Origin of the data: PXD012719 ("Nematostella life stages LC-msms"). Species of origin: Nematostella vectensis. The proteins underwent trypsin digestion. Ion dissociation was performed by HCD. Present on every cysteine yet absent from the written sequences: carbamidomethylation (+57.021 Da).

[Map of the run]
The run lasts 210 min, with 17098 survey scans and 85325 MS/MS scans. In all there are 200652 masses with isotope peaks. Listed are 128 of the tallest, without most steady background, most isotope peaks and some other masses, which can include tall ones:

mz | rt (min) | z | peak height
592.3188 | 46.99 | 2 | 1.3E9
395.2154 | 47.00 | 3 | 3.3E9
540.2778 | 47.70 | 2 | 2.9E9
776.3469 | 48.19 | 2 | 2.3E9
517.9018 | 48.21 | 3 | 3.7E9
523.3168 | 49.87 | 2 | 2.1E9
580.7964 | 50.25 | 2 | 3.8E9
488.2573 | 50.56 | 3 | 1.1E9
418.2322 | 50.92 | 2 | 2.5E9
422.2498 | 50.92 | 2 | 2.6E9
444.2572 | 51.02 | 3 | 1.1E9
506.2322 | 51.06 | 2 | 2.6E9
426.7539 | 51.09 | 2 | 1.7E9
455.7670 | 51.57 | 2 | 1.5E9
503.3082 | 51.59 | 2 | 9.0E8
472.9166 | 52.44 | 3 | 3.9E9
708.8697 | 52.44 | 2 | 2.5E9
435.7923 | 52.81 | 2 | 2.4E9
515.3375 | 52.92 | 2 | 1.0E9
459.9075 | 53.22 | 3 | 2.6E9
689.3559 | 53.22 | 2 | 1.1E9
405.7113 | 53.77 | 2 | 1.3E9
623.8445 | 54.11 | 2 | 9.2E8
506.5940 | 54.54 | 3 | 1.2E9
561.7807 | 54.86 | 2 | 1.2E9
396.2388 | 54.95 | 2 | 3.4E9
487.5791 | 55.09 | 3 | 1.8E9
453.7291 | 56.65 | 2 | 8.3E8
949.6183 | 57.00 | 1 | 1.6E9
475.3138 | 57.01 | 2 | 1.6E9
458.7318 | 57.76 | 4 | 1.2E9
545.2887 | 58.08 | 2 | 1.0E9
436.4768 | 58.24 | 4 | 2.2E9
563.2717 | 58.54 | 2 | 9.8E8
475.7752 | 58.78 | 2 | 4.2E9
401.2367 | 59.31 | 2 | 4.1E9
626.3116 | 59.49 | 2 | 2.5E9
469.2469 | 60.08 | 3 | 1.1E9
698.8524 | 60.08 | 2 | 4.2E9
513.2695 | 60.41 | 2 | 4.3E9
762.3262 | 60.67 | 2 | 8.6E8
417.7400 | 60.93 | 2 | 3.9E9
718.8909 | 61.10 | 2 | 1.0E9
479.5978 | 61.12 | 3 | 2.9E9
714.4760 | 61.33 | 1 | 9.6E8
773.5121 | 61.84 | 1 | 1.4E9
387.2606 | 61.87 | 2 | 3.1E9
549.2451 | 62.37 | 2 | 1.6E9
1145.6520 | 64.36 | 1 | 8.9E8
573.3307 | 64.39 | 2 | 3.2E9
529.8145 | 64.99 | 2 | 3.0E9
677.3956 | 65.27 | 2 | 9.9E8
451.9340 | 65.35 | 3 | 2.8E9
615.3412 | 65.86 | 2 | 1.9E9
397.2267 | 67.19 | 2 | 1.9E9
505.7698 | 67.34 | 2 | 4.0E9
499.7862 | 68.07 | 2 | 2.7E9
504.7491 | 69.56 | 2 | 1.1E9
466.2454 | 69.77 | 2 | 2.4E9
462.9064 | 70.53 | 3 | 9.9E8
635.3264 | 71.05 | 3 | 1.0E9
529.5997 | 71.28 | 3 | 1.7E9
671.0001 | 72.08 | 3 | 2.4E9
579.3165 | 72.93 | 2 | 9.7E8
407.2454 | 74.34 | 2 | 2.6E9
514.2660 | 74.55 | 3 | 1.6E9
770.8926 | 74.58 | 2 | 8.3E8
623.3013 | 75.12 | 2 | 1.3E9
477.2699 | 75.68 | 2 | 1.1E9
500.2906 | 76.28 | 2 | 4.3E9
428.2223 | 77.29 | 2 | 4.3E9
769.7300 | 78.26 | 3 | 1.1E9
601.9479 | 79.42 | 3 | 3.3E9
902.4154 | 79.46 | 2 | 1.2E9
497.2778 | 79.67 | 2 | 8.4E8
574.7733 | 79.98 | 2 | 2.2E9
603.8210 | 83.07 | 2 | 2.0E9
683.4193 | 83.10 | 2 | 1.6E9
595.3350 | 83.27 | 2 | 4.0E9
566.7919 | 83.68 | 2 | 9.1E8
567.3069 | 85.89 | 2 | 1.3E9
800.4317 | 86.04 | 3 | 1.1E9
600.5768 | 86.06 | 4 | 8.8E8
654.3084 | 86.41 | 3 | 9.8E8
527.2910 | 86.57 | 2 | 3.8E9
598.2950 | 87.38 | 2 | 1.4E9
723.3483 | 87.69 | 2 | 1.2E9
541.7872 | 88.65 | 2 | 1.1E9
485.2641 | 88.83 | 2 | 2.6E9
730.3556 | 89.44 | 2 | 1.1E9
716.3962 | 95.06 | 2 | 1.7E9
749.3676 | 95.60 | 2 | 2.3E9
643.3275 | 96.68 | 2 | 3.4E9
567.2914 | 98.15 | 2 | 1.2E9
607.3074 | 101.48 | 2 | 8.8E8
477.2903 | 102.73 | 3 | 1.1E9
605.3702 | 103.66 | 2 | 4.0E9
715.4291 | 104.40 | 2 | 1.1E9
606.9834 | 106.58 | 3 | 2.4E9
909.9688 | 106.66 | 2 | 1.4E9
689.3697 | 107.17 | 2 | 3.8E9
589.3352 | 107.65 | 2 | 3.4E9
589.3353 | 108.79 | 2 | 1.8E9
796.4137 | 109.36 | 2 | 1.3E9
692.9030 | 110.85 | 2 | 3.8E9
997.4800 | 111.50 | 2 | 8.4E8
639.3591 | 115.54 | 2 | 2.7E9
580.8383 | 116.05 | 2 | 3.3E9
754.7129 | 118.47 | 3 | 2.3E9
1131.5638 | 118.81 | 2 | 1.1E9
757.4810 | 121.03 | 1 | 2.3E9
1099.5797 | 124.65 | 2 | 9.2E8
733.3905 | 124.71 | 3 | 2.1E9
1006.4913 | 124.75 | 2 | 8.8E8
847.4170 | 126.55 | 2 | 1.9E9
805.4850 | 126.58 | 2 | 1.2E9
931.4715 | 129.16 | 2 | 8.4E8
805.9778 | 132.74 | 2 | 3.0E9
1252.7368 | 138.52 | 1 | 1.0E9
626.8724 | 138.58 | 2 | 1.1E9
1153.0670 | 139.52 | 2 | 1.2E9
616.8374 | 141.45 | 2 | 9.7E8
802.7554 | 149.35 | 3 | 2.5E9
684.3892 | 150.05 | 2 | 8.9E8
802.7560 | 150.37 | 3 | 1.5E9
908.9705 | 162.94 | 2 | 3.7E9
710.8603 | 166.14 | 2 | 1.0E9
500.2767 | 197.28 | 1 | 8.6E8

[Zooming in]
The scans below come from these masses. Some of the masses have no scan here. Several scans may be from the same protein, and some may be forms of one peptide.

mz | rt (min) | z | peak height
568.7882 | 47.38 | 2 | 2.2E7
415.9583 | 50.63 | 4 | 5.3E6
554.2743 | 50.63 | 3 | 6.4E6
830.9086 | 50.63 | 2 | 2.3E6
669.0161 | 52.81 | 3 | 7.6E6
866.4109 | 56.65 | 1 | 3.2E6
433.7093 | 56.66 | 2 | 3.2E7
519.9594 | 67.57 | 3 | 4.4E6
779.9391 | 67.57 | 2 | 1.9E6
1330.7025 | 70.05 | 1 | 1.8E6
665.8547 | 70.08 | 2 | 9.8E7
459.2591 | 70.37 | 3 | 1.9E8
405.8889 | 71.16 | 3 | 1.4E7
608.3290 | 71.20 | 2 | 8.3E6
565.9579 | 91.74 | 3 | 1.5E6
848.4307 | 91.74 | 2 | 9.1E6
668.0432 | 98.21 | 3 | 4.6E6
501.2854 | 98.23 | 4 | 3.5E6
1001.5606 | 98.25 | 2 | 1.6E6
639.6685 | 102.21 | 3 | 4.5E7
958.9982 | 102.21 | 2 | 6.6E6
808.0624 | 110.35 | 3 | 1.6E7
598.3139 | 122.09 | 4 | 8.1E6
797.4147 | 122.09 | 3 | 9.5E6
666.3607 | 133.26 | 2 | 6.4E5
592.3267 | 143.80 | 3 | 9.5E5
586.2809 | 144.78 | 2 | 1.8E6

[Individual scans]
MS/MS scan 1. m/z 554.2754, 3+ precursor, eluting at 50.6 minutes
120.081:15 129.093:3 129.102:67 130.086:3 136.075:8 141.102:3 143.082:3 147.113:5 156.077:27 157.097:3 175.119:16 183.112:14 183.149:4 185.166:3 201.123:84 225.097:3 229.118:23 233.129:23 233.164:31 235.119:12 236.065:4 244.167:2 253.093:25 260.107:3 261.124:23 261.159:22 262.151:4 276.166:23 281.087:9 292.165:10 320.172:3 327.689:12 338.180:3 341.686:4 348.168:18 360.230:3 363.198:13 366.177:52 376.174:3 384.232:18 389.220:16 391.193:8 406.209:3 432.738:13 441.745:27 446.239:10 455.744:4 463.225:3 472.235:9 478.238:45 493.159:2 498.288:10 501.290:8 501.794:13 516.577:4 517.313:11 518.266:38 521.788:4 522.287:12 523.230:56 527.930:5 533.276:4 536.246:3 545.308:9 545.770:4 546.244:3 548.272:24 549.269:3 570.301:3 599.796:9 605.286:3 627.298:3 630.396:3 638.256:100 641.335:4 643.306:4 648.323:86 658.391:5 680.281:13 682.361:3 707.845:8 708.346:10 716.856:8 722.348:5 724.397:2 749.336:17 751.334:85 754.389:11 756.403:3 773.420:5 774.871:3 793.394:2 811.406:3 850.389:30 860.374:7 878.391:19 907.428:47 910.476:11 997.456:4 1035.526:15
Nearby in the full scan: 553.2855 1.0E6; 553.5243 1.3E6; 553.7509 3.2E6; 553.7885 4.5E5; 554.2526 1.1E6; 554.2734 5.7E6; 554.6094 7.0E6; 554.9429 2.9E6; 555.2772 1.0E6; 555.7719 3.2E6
Proposed peptide: LDHPYKGVIDCTSR
Chance of being right: 99%
Annotated peaks:
m/z 175.119: y1
m/z 262.151: y2
m/z 363.198: y3
m/z 523.230: y4
m/z 638.256: y5
m/z 751.334: y6
m/z 376.174: y6(2+)
m/z 907.428: y8
m/z 1035.526: y9
m/z 518.266: y9(2+)
m/z 599.796: y10(2+)
m/z 648.323: y11(2+)
m/z 716.856: y12(2+)
m/z 478.238: y12(3+)
m/z 516.577: y13(3+)
m/z 229.118: b2
m/z 366.177: b3
m/z 463.225: b4
m/z 754.389: b6
m/z 811.406: b7
m/z 406.209: b7(2+)
m/z 910.476: b8
m/z 455.744: b8(2+)
m/z 707.845: y12-18(2+)
m/z 708.346: y12-17(2+)
m/z 348.168: b3-18
m/z 793.394: b7-18
m/z 201.123: a2
m/z 338.180: a3
m/z 548.272: parent-18(3+)
m/z 129.102: internal-GV-28
m/z 157.097: internal-GV
m/z 225.097: internal-DH-28
m/z 233.129: internal-PY-28
m/z 235.119: internal-HP
m/z 253.093: internal-DH
m/z 261.124: internal-PY
m/z 292.165: internal-YK
m/z 389.220: internal-PYK
m/z 446.239: internal-PYKG
m/z 545.308: internal-PYKGV
m/z 658.391: internal-PYKGVI
m/z 136.075: immonium Y

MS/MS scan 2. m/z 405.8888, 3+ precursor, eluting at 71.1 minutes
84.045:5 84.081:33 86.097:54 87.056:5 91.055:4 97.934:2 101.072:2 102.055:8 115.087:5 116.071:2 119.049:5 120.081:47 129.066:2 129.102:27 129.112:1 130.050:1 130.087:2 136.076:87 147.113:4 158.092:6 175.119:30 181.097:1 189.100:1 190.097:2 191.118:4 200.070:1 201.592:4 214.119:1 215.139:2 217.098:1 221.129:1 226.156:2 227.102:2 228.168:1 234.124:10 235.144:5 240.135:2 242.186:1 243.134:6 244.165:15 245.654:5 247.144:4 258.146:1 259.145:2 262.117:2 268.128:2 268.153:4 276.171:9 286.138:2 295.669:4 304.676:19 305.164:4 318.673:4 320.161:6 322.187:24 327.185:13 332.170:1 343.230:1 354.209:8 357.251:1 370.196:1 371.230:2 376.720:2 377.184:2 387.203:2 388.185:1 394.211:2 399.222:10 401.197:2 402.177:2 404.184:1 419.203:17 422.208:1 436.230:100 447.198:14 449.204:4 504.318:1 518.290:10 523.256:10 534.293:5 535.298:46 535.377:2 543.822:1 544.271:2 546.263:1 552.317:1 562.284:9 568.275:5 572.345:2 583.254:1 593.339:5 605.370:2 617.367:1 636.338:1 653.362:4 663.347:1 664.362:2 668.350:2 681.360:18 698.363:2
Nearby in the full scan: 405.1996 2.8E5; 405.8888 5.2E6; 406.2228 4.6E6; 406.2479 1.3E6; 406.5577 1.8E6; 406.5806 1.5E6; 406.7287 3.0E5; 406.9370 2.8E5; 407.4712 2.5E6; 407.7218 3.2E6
Proposed peptide: FKELYVNFR
Chance of being right: 99%
Annotated peaks:
m/z 175.119: y1
m/z 322.187: y2
m/z 436.230: y3
m/z 535.298: y4
m/z 268.153: y4(2+)
m/z 698.363: y5
m/z 276.171: b2
m/z 681.360: b5
m/z 158.092: y1-17
m/z 305.164: y2-17
m/z 419.203: y3-17
m/z 259.145: b2-17
m/z 387.203: b3-18
m/z 388.185: b3-17
m/z 663.347: b5-18
m/z 653.362: a5
m/z 214.119: internal-VN
m/z 215.139: internal-EL-28
m/z 234.124: internal-NF-28
m/z 240.135: internal-KE-18
m/z 243.134: internal-EL
m/z 258.146: internal-KE
m/z 262.117: internal-NF
m/z 371.230: internal-KEL
m/z 377.184: internal-YVN
m/z 534.293: internal-KELY
m/z 84.045: immonium E-18
m/z 84.081: immonium K-17
m/z 86.097: immonium L/I
m/z 87.056: immonium N
m/z 102.055: immonium E
m/z 120.081: immonium F
m/z 129.112: immonium R
m/z 136.076: immonium Y

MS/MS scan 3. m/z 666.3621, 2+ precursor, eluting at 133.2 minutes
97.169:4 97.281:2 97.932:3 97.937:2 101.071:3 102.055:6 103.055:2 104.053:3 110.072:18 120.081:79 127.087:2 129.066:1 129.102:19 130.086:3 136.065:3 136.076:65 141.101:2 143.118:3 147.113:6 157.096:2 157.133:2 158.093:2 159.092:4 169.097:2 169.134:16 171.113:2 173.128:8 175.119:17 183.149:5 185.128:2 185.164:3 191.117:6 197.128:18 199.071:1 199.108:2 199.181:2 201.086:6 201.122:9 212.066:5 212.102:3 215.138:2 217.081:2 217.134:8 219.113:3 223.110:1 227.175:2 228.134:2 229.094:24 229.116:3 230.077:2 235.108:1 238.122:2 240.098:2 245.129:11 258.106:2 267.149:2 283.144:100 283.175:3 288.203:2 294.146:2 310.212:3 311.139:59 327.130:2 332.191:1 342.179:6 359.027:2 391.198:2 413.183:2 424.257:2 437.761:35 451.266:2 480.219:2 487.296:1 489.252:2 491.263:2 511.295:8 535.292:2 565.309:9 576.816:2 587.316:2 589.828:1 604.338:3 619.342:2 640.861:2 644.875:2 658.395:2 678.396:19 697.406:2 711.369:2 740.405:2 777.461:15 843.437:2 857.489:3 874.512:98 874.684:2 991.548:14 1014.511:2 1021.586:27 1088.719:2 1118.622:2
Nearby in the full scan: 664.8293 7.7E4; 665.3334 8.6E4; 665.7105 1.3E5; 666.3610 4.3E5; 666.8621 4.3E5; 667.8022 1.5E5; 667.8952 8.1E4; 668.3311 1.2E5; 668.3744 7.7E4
Proposed peptide: YFFPVLNYLR
Chance of being right: 99%
Annotated peaks:
m/z 175.119: y1
m/z 288.203: y2
m/z 451.266: y3
m/z 565.309: y4
m/z 678.396: y5
m/z 777.461: y6
m/z 874.512: y7
m/z 437.761: y7(2+)
m/z 1021.586: y8
m/z 511.295: y8(2+)
m/z 311.139: b2
m/z 158.093: y1-17
m/z 857.489: y7-17
m/z 283.144: a2
m/z 169.134: internal-PV-28
m/z 197.128: internal-PV
m/z 217.134: internal-FP-28
m/z 228.134: internal-LN
m/z 245.129: internal-FP
m/z 310.212: internal-PVL
m/z 391.198: internal-LNY
m/z 424.257: internal-PVLN
m/z 491.263: internal-FFPV
m/z 587.316: internal-PVLNY
m/z 120.081: immonium F
m/z 136.076: immonium Y

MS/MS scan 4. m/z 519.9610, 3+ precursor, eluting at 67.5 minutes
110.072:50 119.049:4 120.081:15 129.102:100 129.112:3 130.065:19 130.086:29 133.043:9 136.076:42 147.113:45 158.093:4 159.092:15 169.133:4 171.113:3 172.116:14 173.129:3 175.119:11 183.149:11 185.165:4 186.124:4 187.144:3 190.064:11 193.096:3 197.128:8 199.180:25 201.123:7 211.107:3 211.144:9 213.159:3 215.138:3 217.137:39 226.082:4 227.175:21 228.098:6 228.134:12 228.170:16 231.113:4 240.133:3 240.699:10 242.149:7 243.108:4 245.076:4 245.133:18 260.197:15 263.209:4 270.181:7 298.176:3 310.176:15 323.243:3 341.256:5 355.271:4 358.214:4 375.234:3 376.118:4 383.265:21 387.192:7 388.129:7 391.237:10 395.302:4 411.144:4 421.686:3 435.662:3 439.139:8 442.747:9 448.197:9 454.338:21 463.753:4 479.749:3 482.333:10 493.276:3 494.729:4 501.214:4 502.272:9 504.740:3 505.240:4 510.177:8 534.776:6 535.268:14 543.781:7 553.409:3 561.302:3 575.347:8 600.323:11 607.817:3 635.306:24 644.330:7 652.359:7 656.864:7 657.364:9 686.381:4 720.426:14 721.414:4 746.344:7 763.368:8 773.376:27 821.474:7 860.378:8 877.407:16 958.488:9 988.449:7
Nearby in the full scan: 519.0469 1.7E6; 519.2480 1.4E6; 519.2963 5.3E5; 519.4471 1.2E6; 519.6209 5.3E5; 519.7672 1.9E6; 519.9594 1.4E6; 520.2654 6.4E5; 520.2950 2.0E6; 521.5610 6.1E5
Proposed peptide: VKLLVQNQDEMLK
Chance of being right: 99%
Annotated peaks:
m/z 147.113: y1
m/z 260.197: y2
m/z 391.237: y3
m/z 635.306: y5
m/z 763.368: y6
m/z 877.407: y7
m/z 228.170: b2
m/z 341.256: b3
m/z 454.338: b4
m/z 553.409: b5
m/z 129.102: y1-18
m/z 130.086: y1-17
m/z 502.272: y4-18
m/z 746.344: y6-17
m/z 860.378: y7-17
m/z 988.449: y8-17
m/z 494.729: y8-17(2+)
m/z 211.144: b2-17
m/z 323.243: b3-18
m/z 355.271: internal-KLL
m/z 376.118: internal-DEM

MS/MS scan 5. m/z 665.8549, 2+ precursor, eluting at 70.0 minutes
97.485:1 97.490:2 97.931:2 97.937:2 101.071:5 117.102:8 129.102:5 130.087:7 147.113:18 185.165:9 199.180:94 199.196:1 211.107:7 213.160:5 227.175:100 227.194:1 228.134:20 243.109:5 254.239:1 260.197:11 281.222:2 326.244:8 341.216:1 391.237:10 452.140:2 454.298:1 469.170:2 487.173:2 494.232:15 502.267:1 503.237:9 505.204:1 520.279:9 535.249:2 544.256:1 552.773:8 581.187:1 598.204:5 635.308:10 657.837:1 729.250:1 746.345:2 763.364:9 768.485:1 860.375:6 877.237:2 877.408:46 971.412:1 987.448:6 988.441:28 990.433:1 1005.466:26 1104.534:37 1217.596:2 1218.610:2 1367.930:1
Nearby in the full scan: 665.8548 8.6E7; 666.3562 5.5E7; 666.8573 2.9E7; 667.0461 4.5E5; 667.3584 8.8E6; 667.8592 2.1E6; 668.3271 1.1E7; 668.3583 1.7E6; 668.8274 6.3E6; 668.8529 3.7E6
Compared with scan 4, the neutral mass is about 227.17 Da lighter. Recurring here: scan 4's y1, y2, y3, y5, y6 and y7. Moved by the same mass: that scan's b4 to 227.175 (b2 here), b5 to 326.244 (b3 here).
Proposed peptide: LLVQNQDEMLK
Chance of being right: 99%
Annotated peaks:
m/z 147.113: y1
m/z 260.197: y2
m/z 391.237: y3
m/z 520.279: y4
m/z 635.308: y5
m/z 763.364: y6
m/z 877.408: y7
m/z 1005.466: y8
m/z 503.237: y8(2+)
m/z 1104.534: y9
m/z 552.773: y9(2+)
m/z 227.175: b2
m/z 326.244: b3
m/z 454.298: b4
m/z 129.102: y1-18
m/z 130.087: y1-17
m/z 502.267: y4-18
m/z 746.345: y6-17
m/z 860.375: y7-17
m/z 987.448: y8-18
m/z 988.441: y8-17
m/z 494.232: y8-18(2+)
m/z 544.256: y9-17(2+)
m/z 199.180: a2
m/z 185.165: internal-LV-28
m/z 213.160: internal-LV
m/z 228.134: internal-VQ
m/z 243.109: internal-QN
m/z 341.216: internal-LVQ
m/z 101.071: immonium Q

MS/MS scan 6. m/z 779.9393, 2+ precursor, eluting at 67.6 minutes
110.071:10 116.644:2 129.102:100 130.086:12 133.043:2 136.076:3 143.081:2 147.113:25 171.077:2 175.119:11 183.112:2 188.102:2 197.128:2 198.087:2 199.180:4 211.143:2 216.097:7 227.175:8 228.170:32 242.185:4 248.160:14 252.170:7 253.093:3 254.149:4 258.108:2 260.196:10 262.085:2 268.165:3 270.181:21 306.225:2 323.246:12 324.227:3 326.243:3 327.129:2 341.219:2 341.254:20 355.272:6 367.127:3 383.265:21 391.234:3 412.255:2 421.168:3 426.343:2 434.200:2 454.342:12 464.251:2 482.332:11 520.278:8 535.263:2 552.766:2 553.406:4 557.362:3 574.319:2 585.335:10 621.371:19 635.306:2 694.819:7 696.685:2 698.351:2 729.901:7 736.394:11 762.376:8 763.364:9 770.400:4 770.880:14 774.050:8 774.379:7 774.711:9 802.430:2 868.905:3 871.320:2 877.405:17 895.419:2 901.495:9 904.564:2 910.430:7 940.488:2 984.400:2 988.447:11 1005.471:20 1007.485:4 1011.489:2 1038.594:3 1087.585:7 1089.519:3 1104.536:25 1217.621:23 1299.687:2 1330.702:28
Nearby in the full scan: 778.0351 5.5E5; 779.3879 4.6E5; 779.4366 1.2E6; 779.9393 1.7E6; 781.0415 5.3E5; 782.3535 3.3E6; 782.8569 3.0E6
Proposed peptide: VKLLVQNQDEMLK with an M+1 precursor
Chance of being right: 99%
Annotated peaks:
m/z 147.113: y1
m/z 260.196: y2
m/z 391.234: y3
m/z 520.278: y4
m/z 635.306: y5
m/z 763.364: y6
m/z 877.405: y7
m/z 1005.471: y8
m/z 1104.536: y9
m/z 552.766: y9(2+)
m/z 1217.621: y10
m/z 1330.702: y11
m/z 729.901: y12(2+)
m/z 228.170: b2
m/z 341.254: b3
m/z 454.342: b4
m/z 553.406: b5
m/z 1038.594: b9
m/z 129.102: y1-18
m/z 130.086: y1-17
m/z 242.185: y2-18
m/z 988.447: y8-17
m/z 211.143: b2-17
m/z 323.246: b3-18
m/z 324.227: b3-17
m/z 426.343: a4
m/z 326.243: internal-LLV
m/z 341.219: internal-LVQ
m/z 355.272: internal-KLL

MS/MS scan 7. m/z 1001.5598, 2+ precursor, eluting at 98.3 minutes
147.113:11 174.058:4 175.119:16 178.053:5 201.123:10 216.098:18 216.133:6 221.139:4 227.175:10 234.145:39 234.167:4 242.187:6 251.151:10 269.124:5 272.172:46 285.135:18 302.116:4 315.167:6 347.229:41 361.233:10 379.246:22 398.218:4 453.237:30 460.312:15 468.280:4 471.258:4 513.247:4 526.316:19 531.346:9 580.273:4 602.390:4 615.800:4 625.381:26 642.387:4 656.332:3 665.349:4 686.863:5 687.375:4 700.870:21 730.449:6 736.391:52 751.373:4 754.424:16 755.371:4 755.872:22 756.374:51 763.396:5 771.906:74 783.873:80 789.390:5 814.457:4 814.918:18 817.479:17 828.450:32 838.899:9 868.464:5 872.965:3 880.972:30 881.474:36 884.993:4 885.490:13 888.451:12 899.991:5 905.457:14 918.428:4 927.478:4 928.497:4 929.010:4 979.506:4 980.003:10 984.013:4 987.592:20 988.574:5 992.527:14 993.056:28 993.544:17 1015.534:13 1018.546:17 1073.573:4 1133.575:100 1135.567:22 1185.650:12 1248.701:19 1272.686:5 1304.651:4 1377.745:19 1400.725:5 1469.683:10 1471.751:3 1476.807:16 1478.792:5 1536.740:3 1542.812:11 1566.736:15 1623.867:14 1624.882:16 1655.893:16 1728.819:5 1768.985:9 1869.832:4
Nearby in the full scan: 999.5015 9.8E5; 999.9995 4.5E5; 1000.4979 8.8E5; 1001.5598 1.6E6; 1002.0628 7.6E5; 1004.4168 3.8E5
Proposed peptide: KLHFVENFGLSGAAAIISK
Chance of being right: 99%
Annotated peaks:
m/z 147.113: y1
m/z 234.145: y2
m/z 347.229: y3
m/z 460.312: y4
m/z 531.346: y5
m/z 602.390: y6
m/z 730.449: y8
m/z 817.479: y9
m/z 987.592: y11
m/z 1248.701: y13
m/z 1377.745: y14
m/z 1476.807: y15
m/z 1623.867: y16
m/z 880.972: y17(2+)
m/z 242.187: b2
m/z 379.246: b3
m/z 526.316: b4
m/z 625.381: b5
m/z 754.424: b6
m/z 868.464: b7
m/z 1015.534: b8
m/z 1185.650: b10
m/z 1272.686: b11
m/z 665.349: b12(2+)
m/z 1400.725: b13
m/z 700.870: b13(2+)
m/z 1471.751: b14
m/z 736.391: b14(2+)
m/z 1542.812: b15
m/z 771.906: b15(2+)
m/z 1655.893: b16
m/z 828.450: b16(2+)
m/z 1768.985: b17
m/z 884.993: b17(2+)
m/z 928.497: b18(2+)
m/z 216.133: y2-18
m/z 929.010: y18-17(2+)
m/z 361.233: b3-18
m/z 763.396: b15-17(2+)
m/z 993.056: parent-17(2+)
m/z 201.123: internal-LS
m/z 216.098: internal-SGA
m/z 227.175: internal-II
m/z 251.151: internal-LH
m/z 285.135: internal-HF
m/z 315.167: internal-GLSG
m/z 398.218: internal-LHF
m/z 513.247: internal-HFVE
m/z 881.474: y17(2+)+i
m/z 1624.882: y16+i

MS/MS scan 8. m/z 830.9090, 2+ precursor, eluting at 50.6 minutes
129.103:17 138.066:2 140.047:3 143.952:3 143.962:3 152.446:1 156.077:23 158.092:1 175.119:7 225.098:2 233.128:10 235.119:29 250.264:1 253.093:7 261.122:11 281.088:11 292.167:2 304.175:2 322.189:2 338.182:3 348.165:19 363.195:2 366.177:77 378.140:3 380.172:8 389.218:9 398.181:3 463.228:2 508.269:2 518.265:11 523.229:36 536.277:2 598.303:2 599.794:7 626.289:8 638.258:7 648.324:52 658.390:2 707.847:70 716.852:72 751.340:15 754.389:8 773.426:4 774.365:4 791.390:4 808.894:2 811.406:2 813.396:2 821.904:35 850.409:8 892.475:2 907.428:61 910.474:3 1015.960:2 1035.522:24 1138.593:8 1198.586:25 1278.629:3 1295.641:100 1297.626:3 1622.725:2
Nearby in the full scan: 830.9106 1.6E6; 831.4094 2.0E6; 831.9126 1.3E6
Same neutral mass as scan 1, at another charge and at about the same time. Shared peaks include that scan's y5, y6, y8, y9, y9(2+), y10(2+), y11(2+) and y12(2+).
Proposed peptide: LDHPYKGVIDCTSR
Chance of being right: 99%
Annotated peaks:
m/z 175.119: y1
m/z 363.195: y3
m/z 523.229: y4
m/z 638.258: y5
m/z 751.340: y6
m/z 850.409: y7
m/z 907.428: y8
m/z 1035.522: y9
m/z 518.265: y9(2+)
m/z 1198.586: y10
m/z 599.794: y10(2+)
m/z 1295.641: y11
m/z 648.324: y11(2+)
m/z 716.852: y12(2+)
m/z 774.365: y13(2+)
m/z 366.177: b3
m/z 463.228: b4
m/z 626.289: b5
m/z 754.389: b6
m/z 811.406: b7
m/z 910.474: b8
m/z 1138.593: b10
m/z 158.092: y1-17
m/z 1278.629: y11-17
m/z 707.847: y12-18(2+)
m/z 348.165: b3-18
m/z 892.475: b8-18
m/z 338.182: a3
m/z 821.904: parent-18(2+)
m/z 225.098: internal-DH-28
m/z 233.128: internal-PY-28
m/z 235.119: internal-HP
m/z 253.093: internal-DH
m/z 261.122: internal-PY
m/z 292.167: internal-YK
m/z 389.218: internal-PYK
m/z 398.181: internal-HPY
m/z 658.390: internal-PYKGVI

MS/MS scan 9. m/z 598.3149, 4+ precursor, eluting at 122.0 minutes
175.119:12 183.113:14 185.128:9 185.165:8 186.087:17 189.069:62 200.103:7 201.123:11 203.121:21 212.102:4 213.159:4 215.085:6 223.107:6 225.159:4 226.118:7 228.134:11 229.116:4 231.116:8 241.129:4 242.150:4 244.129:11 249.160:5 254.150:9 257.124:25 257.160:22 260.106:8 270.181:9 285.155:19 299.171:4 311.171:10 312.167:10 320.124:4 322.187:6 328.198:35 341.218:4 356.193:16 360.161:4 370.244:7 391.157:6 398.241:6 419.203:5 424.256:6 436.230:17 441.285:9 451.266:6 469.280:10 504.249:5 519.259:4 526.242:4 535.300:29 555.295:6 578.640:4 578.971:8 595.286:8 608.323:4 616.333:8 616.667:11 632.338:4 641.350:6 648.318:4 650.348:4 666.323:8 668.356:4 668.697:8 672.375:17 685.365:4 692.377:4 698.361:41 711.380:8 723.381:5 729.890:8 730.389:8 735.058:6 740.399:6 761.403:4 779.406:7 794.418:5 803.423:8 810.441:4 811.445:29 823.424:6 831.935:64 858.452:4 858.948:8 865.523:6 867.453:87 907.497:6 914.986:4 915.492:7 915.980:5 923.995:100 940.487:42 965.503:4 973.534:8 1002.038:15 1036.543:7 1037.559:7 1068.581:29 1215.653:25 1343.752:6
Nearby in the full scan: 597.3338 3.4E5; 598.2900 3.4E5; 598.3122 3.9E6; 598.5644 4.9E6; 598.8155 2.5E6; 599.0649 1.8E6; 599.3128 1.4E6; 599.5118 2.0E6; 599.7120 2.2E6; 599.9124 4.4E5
Against scan 2, the neutral mass is about 1174.59 Da heavier. Recurring here: scan 2's y1, y2, y3, y4 and y5.
Proposed peptide: GMAGAGVLAGFDKFKELYVNFR
Chance of being right: 99%
Annotated peaks:
m/z 175.119: y1
m/z 322.187: y2
m/z 436.230: y3
m/z 535.300: y4
m/z 698.361: y5
m/z 811.445: y6
m/z 940.487: y7
m/z 1068.581: y8
m/z 1215.653: y9
m/z 608.323: y9(2+)
m/z 1343.752: y10
m/z 672.375: y10(2+)
m/z 729.890: y11(2+)
m/z 803.423: y12(2+)
m/z 831.935: y13(2+)
m/z 867.453: y14(2+)
m/z 578.640: y14(3+)
m/z 923.995: y15(2+)
m/z 616.333: y15(3+)
m/z 973.534: y16(2+)
m/z 1002.038: y17(2+)
m/z 1037.559: y18(2+)
m/z 189.069: b2
m/z 260.106: b3
m/z 419.203: y3-17
m/z 794.418: y6-17
m/z 823.424: y13-17(2+)
m/z 858.452: y14-18(2+)
m/z 858.948: y14-17(2+)
m/z 914.986: y15-18(2+)
m/z 526.242: b7-18
m/z 185.128: internal-LA
m/z 185.165: internal-VL-28
m/z 186.087: internal-GAG
m/z 200.103: internal-AGA
m/z 213.159: internal-VL
m/z 228.134: internal-AGV
m/z 242.150: internal-LAG
m/z 244.129: internal-DK
m/z 257.124: internal-AGAG
m/z 270.181: internal-GVL
m/z 285.155: internal-GAGV
m/z 320.124: internal-GFD
m/z 341.218: internal-AGVL
m/z 578.971: y14(3+)+i
m/z 616.667: y15(3+)+i
m/z 730.389: y11(2+)+i
m/z 915.492: y15-18(2+)+i

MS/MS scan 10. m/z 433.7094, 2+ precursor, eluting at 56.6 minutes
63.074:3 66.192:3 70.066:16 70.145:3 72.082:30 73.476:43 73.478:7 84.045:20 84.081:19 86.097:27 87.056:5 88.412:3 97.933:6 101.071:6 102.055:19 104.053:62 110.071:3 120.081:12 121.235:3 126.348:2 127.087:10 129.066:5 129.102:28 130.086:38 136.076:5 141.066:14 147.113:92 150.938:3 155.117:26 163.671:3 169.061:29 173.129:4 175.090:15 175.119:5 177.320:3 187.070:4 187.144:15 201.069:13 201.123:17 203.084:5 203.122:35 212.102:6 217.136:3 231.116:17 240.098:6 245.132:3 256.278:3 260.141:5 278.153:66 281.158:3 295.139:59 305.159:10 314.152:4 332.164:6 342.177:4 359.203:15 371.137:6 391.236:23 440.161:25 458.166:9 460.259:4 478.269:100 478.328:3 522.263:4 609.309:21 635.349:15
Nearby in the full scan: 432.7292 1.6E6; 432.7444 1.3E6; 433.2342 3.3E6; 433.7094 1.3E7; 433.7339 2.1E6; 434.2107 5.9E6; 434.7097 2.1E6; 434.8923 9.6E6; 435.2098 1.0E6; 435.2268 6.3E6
Proposed peptide: EGAMSLMK
Chance of being right: 99%
Annotated peaks:
m/z 147.113: y1
m/z 278.153: y2
m/z 391.236: y3
m/z 478.269: y4
m/z 609.309: y5
m/z 305.159: y5(2+)
m/z 187.070: b2
m/z 129.102: y1-18
m/z 130.086: y1-17
m/z 260.141: y2-18
m/z 460.259: y4-18
m/z 332.164: y6-17(2+)
m/z 169.061: b2-18
m/z 240.098: b3-18
m/z 371.137: b4-18
m/z 458.166: b5-18
m/z 102.055: a1
m/z 101.071: internal-GA-28
m/z 129.066: internal-GA
m/z 173.129: internal-SL-28
m/z 175.090: internal-AM-28
m/z 201.123: internal-SL
m/z 203.084: internal-AM
m/z 217.136: internal-LM-28
m/z 245.132: internal-LM
m/z 84.045: immonium E-18
m/z 84.081: immonium K-17
m/z 86.097: immonium L/I
m/z 104.053: immonium M

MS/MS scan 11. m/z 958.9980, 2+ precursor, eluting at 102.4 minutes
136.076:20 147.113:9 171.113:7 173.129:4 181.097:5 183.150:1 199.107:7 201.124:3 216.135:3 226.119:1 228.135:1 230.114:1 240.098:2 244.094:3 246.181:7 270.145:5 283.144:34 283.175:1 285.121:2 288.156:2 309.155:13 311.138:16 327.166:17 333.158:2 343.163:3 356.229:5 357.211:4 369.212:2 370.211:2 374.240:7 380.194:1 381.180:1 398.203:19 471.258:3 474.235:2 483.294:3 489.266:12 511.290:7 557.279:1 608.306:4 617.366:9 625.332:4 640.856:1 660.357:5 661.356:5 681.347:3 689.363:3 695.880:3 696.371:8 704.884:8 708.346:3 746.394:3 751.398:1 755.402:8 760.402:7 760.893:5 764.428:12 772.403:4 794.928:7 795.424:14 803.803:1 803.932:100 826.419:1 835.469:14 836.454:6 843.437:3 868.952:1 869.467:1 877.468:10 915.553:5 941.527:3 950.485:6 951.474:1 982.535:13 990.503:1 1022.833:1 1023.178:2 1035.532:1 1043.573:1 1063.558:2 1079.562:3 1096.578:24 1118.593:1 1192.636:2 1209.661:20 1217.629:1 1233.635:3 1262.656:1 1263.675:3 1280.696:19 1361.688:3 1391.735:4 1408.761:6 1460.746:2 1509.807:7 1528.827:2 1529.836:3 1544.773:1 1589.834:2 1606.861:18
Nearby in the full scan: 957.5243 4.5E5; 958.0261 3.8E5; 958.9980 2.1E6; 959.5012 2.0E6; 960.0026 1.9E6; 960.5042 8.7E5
Proposed peptide: YFPTQALNFAFKDQVK
Chance of being right: 99%
Annotated peaks:
m/z 147.113: y1
m/z 246.181: y2
m/z 374.240: y3
m/z 489.266: y4
m/z 617.366: y5
m/z 764.428: y6
m/z 835.469: y7
m/z 982.535: y8
m/z 1096.578: y9
m/z 1209.661: y10
m/z 1280.696: y11
m/z 640.856: y11(2+)
m/z 1408.761: y12
m/z 704.884: y12(2+)
m/z 1509.807: y13
m/z 755.402: y13(2+)
m/z 1606.861: y14
m/z 803.932: y14(2+)
m/z 877.468: y15(2+)
m/z 311.138: b2
m/z 356.229: y3-18
m/z 357.211: y3-17
m/z 471.258: y4-18
m/z 1079.562: y9-17
m/z 1192.636: y10-17
m/z 1263.675: y11-17
m/z 1391.735: y12-17
m/z 695.880: y12-18(2+)
m/z 696.371: y12-17(2+)
m/z 746.394: y13-18(2+)
m/z 1589.834: y14-17
m/z 794.928: y14-18(2+)
m/z 795.424: y14-17(2+)
m/z 868.952: y15-17(2+)
m/z 283.144: a2
m/z 380.194: a3
m/z 950.485: parent-17(2+)
m/z 171.113: internal-PT-28
m/z 181.097: internal-PT-18
m/z 199.107: internal-PT
m/z 228.135: internal-LN
m/z 230.114: internal-TQ
m/z 244.094: internal-DQ
m/z 309.155: internal-PTQ-18
m/z 327.166: internal-PTQ
m/z 333.158: internal-NFA
m/z 343.163: internal-DQV
m/z 398.203: internal-PTQA
m/z 474.235: internal-FPTQ
m/z 511.290: internal-PTQAL
m/z 625.332: internal-PTQALN
m/z 136.076: immonium Y

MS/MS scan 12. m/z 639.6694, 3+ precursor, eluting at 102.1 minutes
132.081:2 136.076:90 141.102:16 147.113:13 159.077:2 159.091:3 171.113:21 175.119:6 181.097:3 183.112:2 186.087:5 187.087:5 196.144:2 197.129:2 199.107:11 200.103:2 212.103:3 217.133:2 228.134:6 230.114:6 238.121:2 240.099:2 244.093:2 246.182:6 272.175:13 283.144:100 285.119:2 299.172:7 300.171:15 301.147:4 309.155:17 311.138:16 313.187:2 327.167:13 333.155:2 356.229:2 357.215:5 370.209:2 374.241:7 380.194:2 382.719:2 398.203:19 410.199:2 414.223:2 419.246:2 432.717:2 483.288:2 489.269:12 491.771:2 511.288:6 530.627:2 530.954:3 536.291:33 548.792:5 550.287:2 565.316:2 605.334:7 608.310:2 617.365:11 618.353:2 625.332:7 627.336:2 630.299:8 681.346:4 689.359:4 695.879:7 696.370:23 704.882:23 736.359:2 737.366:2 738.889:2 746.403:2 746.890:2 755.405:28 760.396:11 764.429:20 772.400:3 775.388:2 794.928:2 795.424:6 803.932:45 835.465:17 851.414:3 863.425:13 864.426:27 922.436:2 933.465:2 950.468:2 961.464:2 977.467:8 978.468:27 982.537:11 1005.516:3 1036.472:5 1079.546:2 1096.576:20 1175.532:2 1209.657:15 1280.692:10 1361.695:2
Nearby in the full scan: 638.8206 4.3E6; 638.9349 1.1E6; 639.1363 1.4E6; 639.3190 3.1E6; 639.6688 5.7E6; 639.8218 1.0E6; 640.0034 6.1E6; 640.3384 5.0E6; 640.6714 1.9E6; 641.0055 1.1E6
The same neutral mass as scan 11, in a different charge state and at about the same time. The peaks in common include that scan's y7, y8, y9, y10, y11, y12(2+), y13(2+) and y14(2+).
Proposed peptide: YFPTQALNFAFKDQVK
Chance of being right: 99%
Annotated peaks:
m/z 147.113: y1
m/z 246.182: y2
m/z 374.241: y3
m/z 489.269: y4
m/z 617.365: y5
m/z 764.429: y6
m/z 382.719: y6(2+)
m/z 835.465: y7
m/z 982.537: y8
m/z 491.771: y8(2+)
m/z 1096.576: y9
m/z 548.792: y9(2+)
m/z 1209.657: y10
m/z 605.334: y10(2+)
m/z 1280.692: y11
m/z 704.882: y12(2+)
m/z 755.405: y13(2+)
m/z 803.932: y14(2+)
m/z 536.291: y14(3+)
m/z 311.138: b2
m/z 356.229: y3-18
m/z 357.215: y3-17
m/z 1079.546: y9-17
m/z 695.879: y12-18(2+)
m/z 696.370: y12-17(2+)
m/z 746.403: y13-18(2+)
m/z 746.890: y13-17(2+)
m/z 794.928: y14-18(2+)
m/z 795.424: y14-17(2+)
m/z 283.144: a2
m/z 380.194: a3
m/z 171.113: internal-PT-28
m/z 181.097: internal-PT-18
m/z 199.107: internal-PT
m/z 200.103: internal-QA
m/z 212.103: internal-TQ-18
m/z 228.134: internal-LN
m/z 230.114: internal-TQ
m/z 244.093: internal-DQ
m/z 299.172: internal-ALN
m/z 309.155: internal-PTQ-18
m/z 313.187: internal-QAL
m/z 327.167: internal-PTQ
m/z 333.155: internal-NFA
m/z 398.203: internal-PTQA
m/z 511.288: internal-PTQAL
m/z 625.332: internal-PTQALN
m/z 136.076: immonium Y

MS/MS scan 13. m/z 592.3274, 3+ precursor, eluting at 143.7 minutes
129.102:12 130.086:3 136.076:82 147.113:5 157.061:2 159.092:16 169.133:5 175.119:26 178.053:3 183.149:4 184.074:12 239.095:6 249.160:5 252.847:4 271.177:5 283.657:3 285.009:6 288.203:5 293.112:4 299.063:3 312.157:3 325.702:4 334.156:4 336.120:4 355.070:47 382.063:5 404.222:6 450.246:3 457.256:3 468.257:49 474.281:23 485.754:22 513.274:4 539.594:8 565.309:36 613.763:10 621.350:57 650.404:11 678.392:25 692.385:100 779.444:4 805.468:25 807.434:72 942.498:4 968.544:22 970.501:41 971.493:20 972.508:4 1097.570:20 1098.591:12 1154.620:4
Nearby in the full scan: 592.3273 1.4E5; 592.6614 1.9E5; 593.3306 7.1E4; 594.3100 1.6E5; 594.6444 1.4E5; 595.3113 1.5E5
Proposed peptide: RPVDPIEYLAFWLR
Chance of being right: 99%
Annotated peaks:
m/z 175.119: y1
m/z 288.203: y2
m/z 474.281: y3
m/z 621.350: y4
m/z 692.385: y5
m/z 805.468: y6
m/z 968.544: y7
m/z 1097.570: y8
m/z 468.257: b4
m/z 565.309: b5
m/z 678.392: b6
m/z 807.434: b7
m/z 404.222: b7(2+)
m/z 970.501: b8
m/z 485.754: b8(2+)
m/z 1154.620: b10
m/z 271.177: y2-17
m/z 457.256: y3-17
m/z 450.246: b4-18
m/z 779.444: a7
m/z 942.498: a8
m/z 293.112: internal-EY
m/z 312.157: internal-PVD
m/z 334.156: internal-FW
m/z 136.076: immonium Y
m/z 159.092: immonium W

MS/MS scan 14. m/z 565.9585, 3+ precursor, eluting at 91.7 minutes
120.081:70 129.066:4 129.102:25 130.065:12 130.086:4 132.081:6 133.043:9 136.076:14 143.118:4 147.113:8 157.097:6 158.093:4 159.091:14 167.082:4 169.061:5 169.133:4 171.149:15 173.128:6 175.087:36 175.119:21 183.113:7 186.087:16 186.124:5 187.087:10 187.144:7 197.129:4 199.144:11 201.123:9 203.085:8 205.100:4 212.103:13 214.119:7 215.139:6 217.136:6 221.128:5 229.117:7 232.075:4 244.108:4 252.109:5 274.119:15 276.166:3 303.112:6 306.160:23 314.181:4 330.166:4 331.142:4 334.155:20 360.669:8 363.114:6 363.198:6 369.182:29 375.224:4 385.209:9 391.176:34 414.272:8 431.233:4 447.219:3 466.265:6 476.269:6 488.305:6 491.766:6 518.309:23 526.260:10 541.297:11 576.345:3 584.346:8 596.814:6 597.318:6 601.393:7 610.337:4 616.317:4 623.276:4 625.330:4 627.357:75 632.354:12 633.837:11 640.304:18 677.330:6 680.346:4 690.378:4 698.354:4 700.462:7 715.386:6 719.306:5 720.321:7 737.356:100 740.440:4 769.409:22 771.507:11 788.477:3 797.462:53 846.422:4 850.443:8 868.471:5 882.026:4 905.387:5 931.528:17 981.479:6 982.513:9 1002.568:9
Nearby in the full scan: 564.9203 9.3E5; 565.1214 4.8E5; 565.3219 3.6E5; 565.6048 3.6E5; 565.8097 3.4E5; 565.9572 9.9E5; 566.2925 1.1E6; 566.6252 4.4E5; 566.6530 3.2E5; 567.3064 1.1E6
Proposed peptide: VVITNGMMIPNYSTR
Chance of being right: 99%
Annotated peaks:
m/z 175.119: y1
m/z 276.166: y2
m/z 363.198: y3
m/z 526.260: y4
m/z 640.304: y5
m/z 737.356: y6
m/z 369.182: y6(2+)
m/z 850.443: y7
m/z 981.479: y8
m/z 199.144: b2
m/z 584.346: b6
m/z 715.386: b7
m/z 846.422: b8
m/z 158.093: y1-17
m/z 623.276: y5-17
m/z 360.669: y6-17(2+)
m/z 698.354: b7-17
m/z 171.149: a2
m/z 303.112: internal-NGM
m/z 136.076: immonium Y

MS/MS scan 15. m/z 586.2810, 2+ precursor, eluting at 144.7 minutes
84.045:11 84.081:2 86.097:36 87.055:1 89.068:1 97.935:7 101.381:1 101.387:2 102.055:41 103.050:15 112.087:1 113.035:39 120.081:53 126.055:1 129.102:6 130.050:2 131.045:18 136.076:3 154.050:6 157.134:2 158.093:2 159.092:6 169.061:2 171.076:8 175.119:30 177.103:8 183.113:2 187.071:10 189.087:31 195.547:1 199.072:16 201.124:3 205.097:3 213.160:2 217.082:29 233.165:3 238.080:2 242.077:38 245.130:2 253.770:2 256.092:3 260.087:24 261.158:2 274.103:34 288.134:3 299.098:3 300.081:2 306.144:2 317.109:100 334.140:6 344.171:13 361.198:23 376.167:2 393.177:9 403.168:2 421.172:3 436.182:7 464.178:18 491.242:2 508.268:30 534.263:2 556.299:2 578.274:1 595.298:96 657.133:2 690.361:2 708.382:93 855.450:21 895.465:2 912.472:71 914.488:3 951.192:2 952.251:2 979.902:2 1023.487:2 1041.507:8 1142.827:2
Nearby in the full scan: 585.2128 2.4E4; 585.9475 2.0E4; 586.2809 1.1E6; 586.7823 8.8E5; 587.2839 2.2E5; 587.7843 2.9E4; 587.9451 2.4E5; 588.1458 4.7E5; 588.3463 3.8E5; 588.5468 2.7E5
Proposed peptide: (carb)-SEGFLSFWR
Chance of being right: 90%
Annotated peaks:
m/z 175.119: y1
m/z 361.198: y2
m/z 508.268: y3
m/z 595.298: y4
m/z 708.382: y5
m/z 855.450: y6
m/z 912.472: y7
m/z 1041.507: y8
m/z 131.045: b1
m/z 260.087: b2
m/z 317.109: b3
m/z 464.178: b4
m/z 158.093: y1-17
m/z 344.171: y2-17
m/z 491.242: y3-17
m/z 578.274: y4-17
m/z 242.077: b2-18
m/z 299.098: b3-18
m/z 103.050: a1
m/z 436.182: a4
m/z 169.061: internal-EG-18
m/z 177.103: internal-GF-28
m/z 183.113: internal-LS-18
m/z 187.071: internal-EG
m/z 201.124: internal-LS
m/z 205.097: internal-GF
m/z 233.165: internal-FL-28
m/z 261.158: internal-FL
m/z 334.140: internal-EGF
m/z 84.045: immonium E-18
m/z 86.097: immonium L/I
m/z 102.055: immonium E
m/z 112.087: immonium R-17
m/z 120.081: immonium F
m/z 159.092: immonium W

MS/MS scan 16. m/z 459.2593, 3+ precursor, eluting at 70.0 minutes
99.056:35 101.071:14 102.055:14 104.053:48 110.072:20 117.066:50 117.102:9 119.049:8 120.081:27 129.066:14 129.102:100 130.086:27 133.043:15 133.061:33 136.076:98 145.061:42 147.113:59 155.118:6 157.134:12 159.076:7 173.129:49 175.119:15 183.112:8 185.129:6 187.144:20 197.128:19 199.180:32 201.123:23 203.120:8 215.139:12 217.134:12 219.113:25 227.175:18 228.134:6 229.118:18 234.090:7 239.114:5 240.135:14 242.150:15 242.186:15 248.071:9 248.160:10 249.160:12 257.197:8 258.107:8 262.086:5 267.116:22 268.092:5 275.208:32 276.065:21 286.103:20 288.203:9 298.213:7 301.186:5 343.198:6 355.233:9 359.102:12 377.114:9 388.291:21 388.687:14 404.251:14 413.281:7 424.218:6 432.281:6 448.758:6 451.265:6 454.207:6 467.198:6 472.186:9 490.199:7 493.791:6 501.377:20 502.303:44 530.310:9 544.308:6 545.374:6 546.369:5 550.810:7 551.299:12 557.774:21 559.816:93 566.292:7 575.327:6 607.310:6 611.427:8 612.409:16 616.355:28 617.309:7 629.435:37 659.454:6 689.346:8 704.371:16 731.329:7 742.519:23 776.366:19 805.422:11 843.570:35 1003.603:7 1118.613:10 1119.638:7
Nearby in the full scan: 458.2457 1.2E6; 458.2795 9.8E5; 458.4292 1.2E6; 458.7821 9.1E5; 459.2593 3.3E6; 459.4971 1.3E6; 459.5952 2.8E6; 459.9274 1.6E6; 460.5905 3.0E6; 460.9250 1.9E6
Proposed peptide: GSIDCTIQILKK
Chance of being right: 99%
Annotated peaks:
m/z 147.113: y1
m/z 275.208: y2
m/z 388.291: y3
m/z 501.377: y4
m/z 629.435: y5
m/z 742.519: y6
m/z 843.570: y7
m/z 1003.603: y8
m/z 502.303: y8(2+)
m/z 1118.613: y9
m/z 559.816: y9(2+)
m/z 616.355: y10(2+)
m/z 145.061: b2
m/z 129.102: y1-18
m/z 130.086: y1-17
m/z 257.197: y2-18
m/z 612.409: y5-17
m/z 413.281: y7-18(2+)
m/z 493.791: y8-17(2+)
m/z 550.810: y9-18(2+)
m/z 551.299: y9-17(2+)
m/z 240.135: b3-18
m/z 117.066: a2
m/z 343.198: internal-TIQ
m/z 355.233: internal-IQI
m/z 359.102: internal-DCT-18
m/z 377.114: internal-DCT
m/z 490.199: internal-IDCT
m/z 101.071: immonium Q
m/z 133.043: immonium C(cam)

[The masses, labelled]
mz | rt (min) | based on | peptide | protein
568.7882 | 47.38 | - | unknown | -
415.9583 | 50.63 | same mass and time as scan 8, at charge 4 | LDHPYKGVIDCTSR | ADP/ATP translocase (A7RN38)
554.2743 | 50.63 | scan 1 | LDHPYKGVIDCTSR | ADP/ATP translocase (A7RN38)
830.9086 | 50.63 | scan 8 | LDHPYKGVIDCTSR | ADP/ATP translocase (A7RN38)
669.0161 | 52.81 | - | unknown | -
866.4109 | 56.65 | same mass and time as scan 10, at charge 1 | EGAMSLMK | ADP/ATP translocase (A7RN38)
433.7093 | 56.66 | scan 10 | EGAMSLMK | ADP/ATP translocase (A7RN38)
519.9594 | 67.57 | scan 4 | VKLLVQNQDEMLK | ADP/ATP translocase (A7RN38)
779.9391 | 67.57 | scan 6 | VKLLVQNQDEMLK with an M+1 precursor | ADP/ATP translocase (A7RN38)
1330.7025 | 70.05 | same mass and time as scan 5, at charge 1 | LLVQNQDEMLK | ADP/ATP translocase (A7RN38)
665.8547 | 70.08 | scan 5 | LLVQNQDEMLK | ADP/ATP translocase (A7RN38)
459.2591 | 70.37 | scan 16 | GSIDCTIQILKK | ADP/ATP translocase (A7RN38)
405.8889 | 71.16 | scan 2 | FKELYVNFR | ADP/ATP translocase (A7RN38)
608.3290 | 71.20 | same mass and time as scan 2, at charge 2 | FKELYVNFR | ADP/ATP translocase (A7RN38)
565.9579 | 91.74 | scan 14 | VVITNGMMIPNYSTR | Urocanate hydratase (A7RNH9)
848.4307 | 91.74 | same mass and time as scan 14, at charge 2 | VVITNGMMIPNYSTR | Urocanate hydratase (A7RNH9)
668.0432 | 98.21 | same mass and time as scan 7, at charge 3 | KLHFVENFGLSGAAAIISK | ADP/ATP translocase (A7RN38)
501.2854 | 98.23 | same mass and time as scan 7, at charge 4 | KLHFVENFGLSGAAAIISK | ADP/ATP translocase (A7RN38)
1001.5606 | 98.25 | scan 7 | KLHFVENFGLSGAAAIISK | ADP/ATP translocase (A7RN38)
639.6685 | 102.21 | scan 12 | YFPTQALNFAFKDQVK | ADP/ATP translocase (A7RN38)
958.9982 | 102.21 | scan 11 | YFPTQALNFAFKDQVK | ADP/ATP translocase (A7RN38)
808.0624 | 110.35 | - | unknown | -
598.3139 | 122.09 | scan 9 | GMAGAGVLAGFDKFKELYVNFR | ADP/ATP translocase (A7RN38)
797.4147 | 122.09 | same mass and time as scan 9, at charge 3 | GMAGAGVLAGFDKFKELYVNFR | ADP/ATP translocase (A7RN38)
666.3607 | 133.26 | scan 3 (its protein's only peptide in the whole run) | YFFPVLNYLR | BTB domain-containing protein (A7S880) (rests on one peptide)
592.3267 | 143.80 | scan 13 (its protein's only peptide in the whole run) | RPVDPIEYLAFWLR | DPY30 domain-containing protein 1 (A7RSS0) (rests on one peptide)
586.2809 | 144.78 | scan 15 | (carb)-SEGFLSFWR | ADP/ATP translocase (A7RN38)

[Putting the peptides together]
- Scans 1, 2, 4, 5, 6, 7, 8, 9, 10, 11, 12, 15 and 16: 10 peptides of ADP/ATP translocase (NEMVEDRAFT_v1g239511, A7RN38). These scans cover residues 6-24, 33-45, 49-62, 66-74, 83-98, 251-270 and 279-300 of its 304 residues.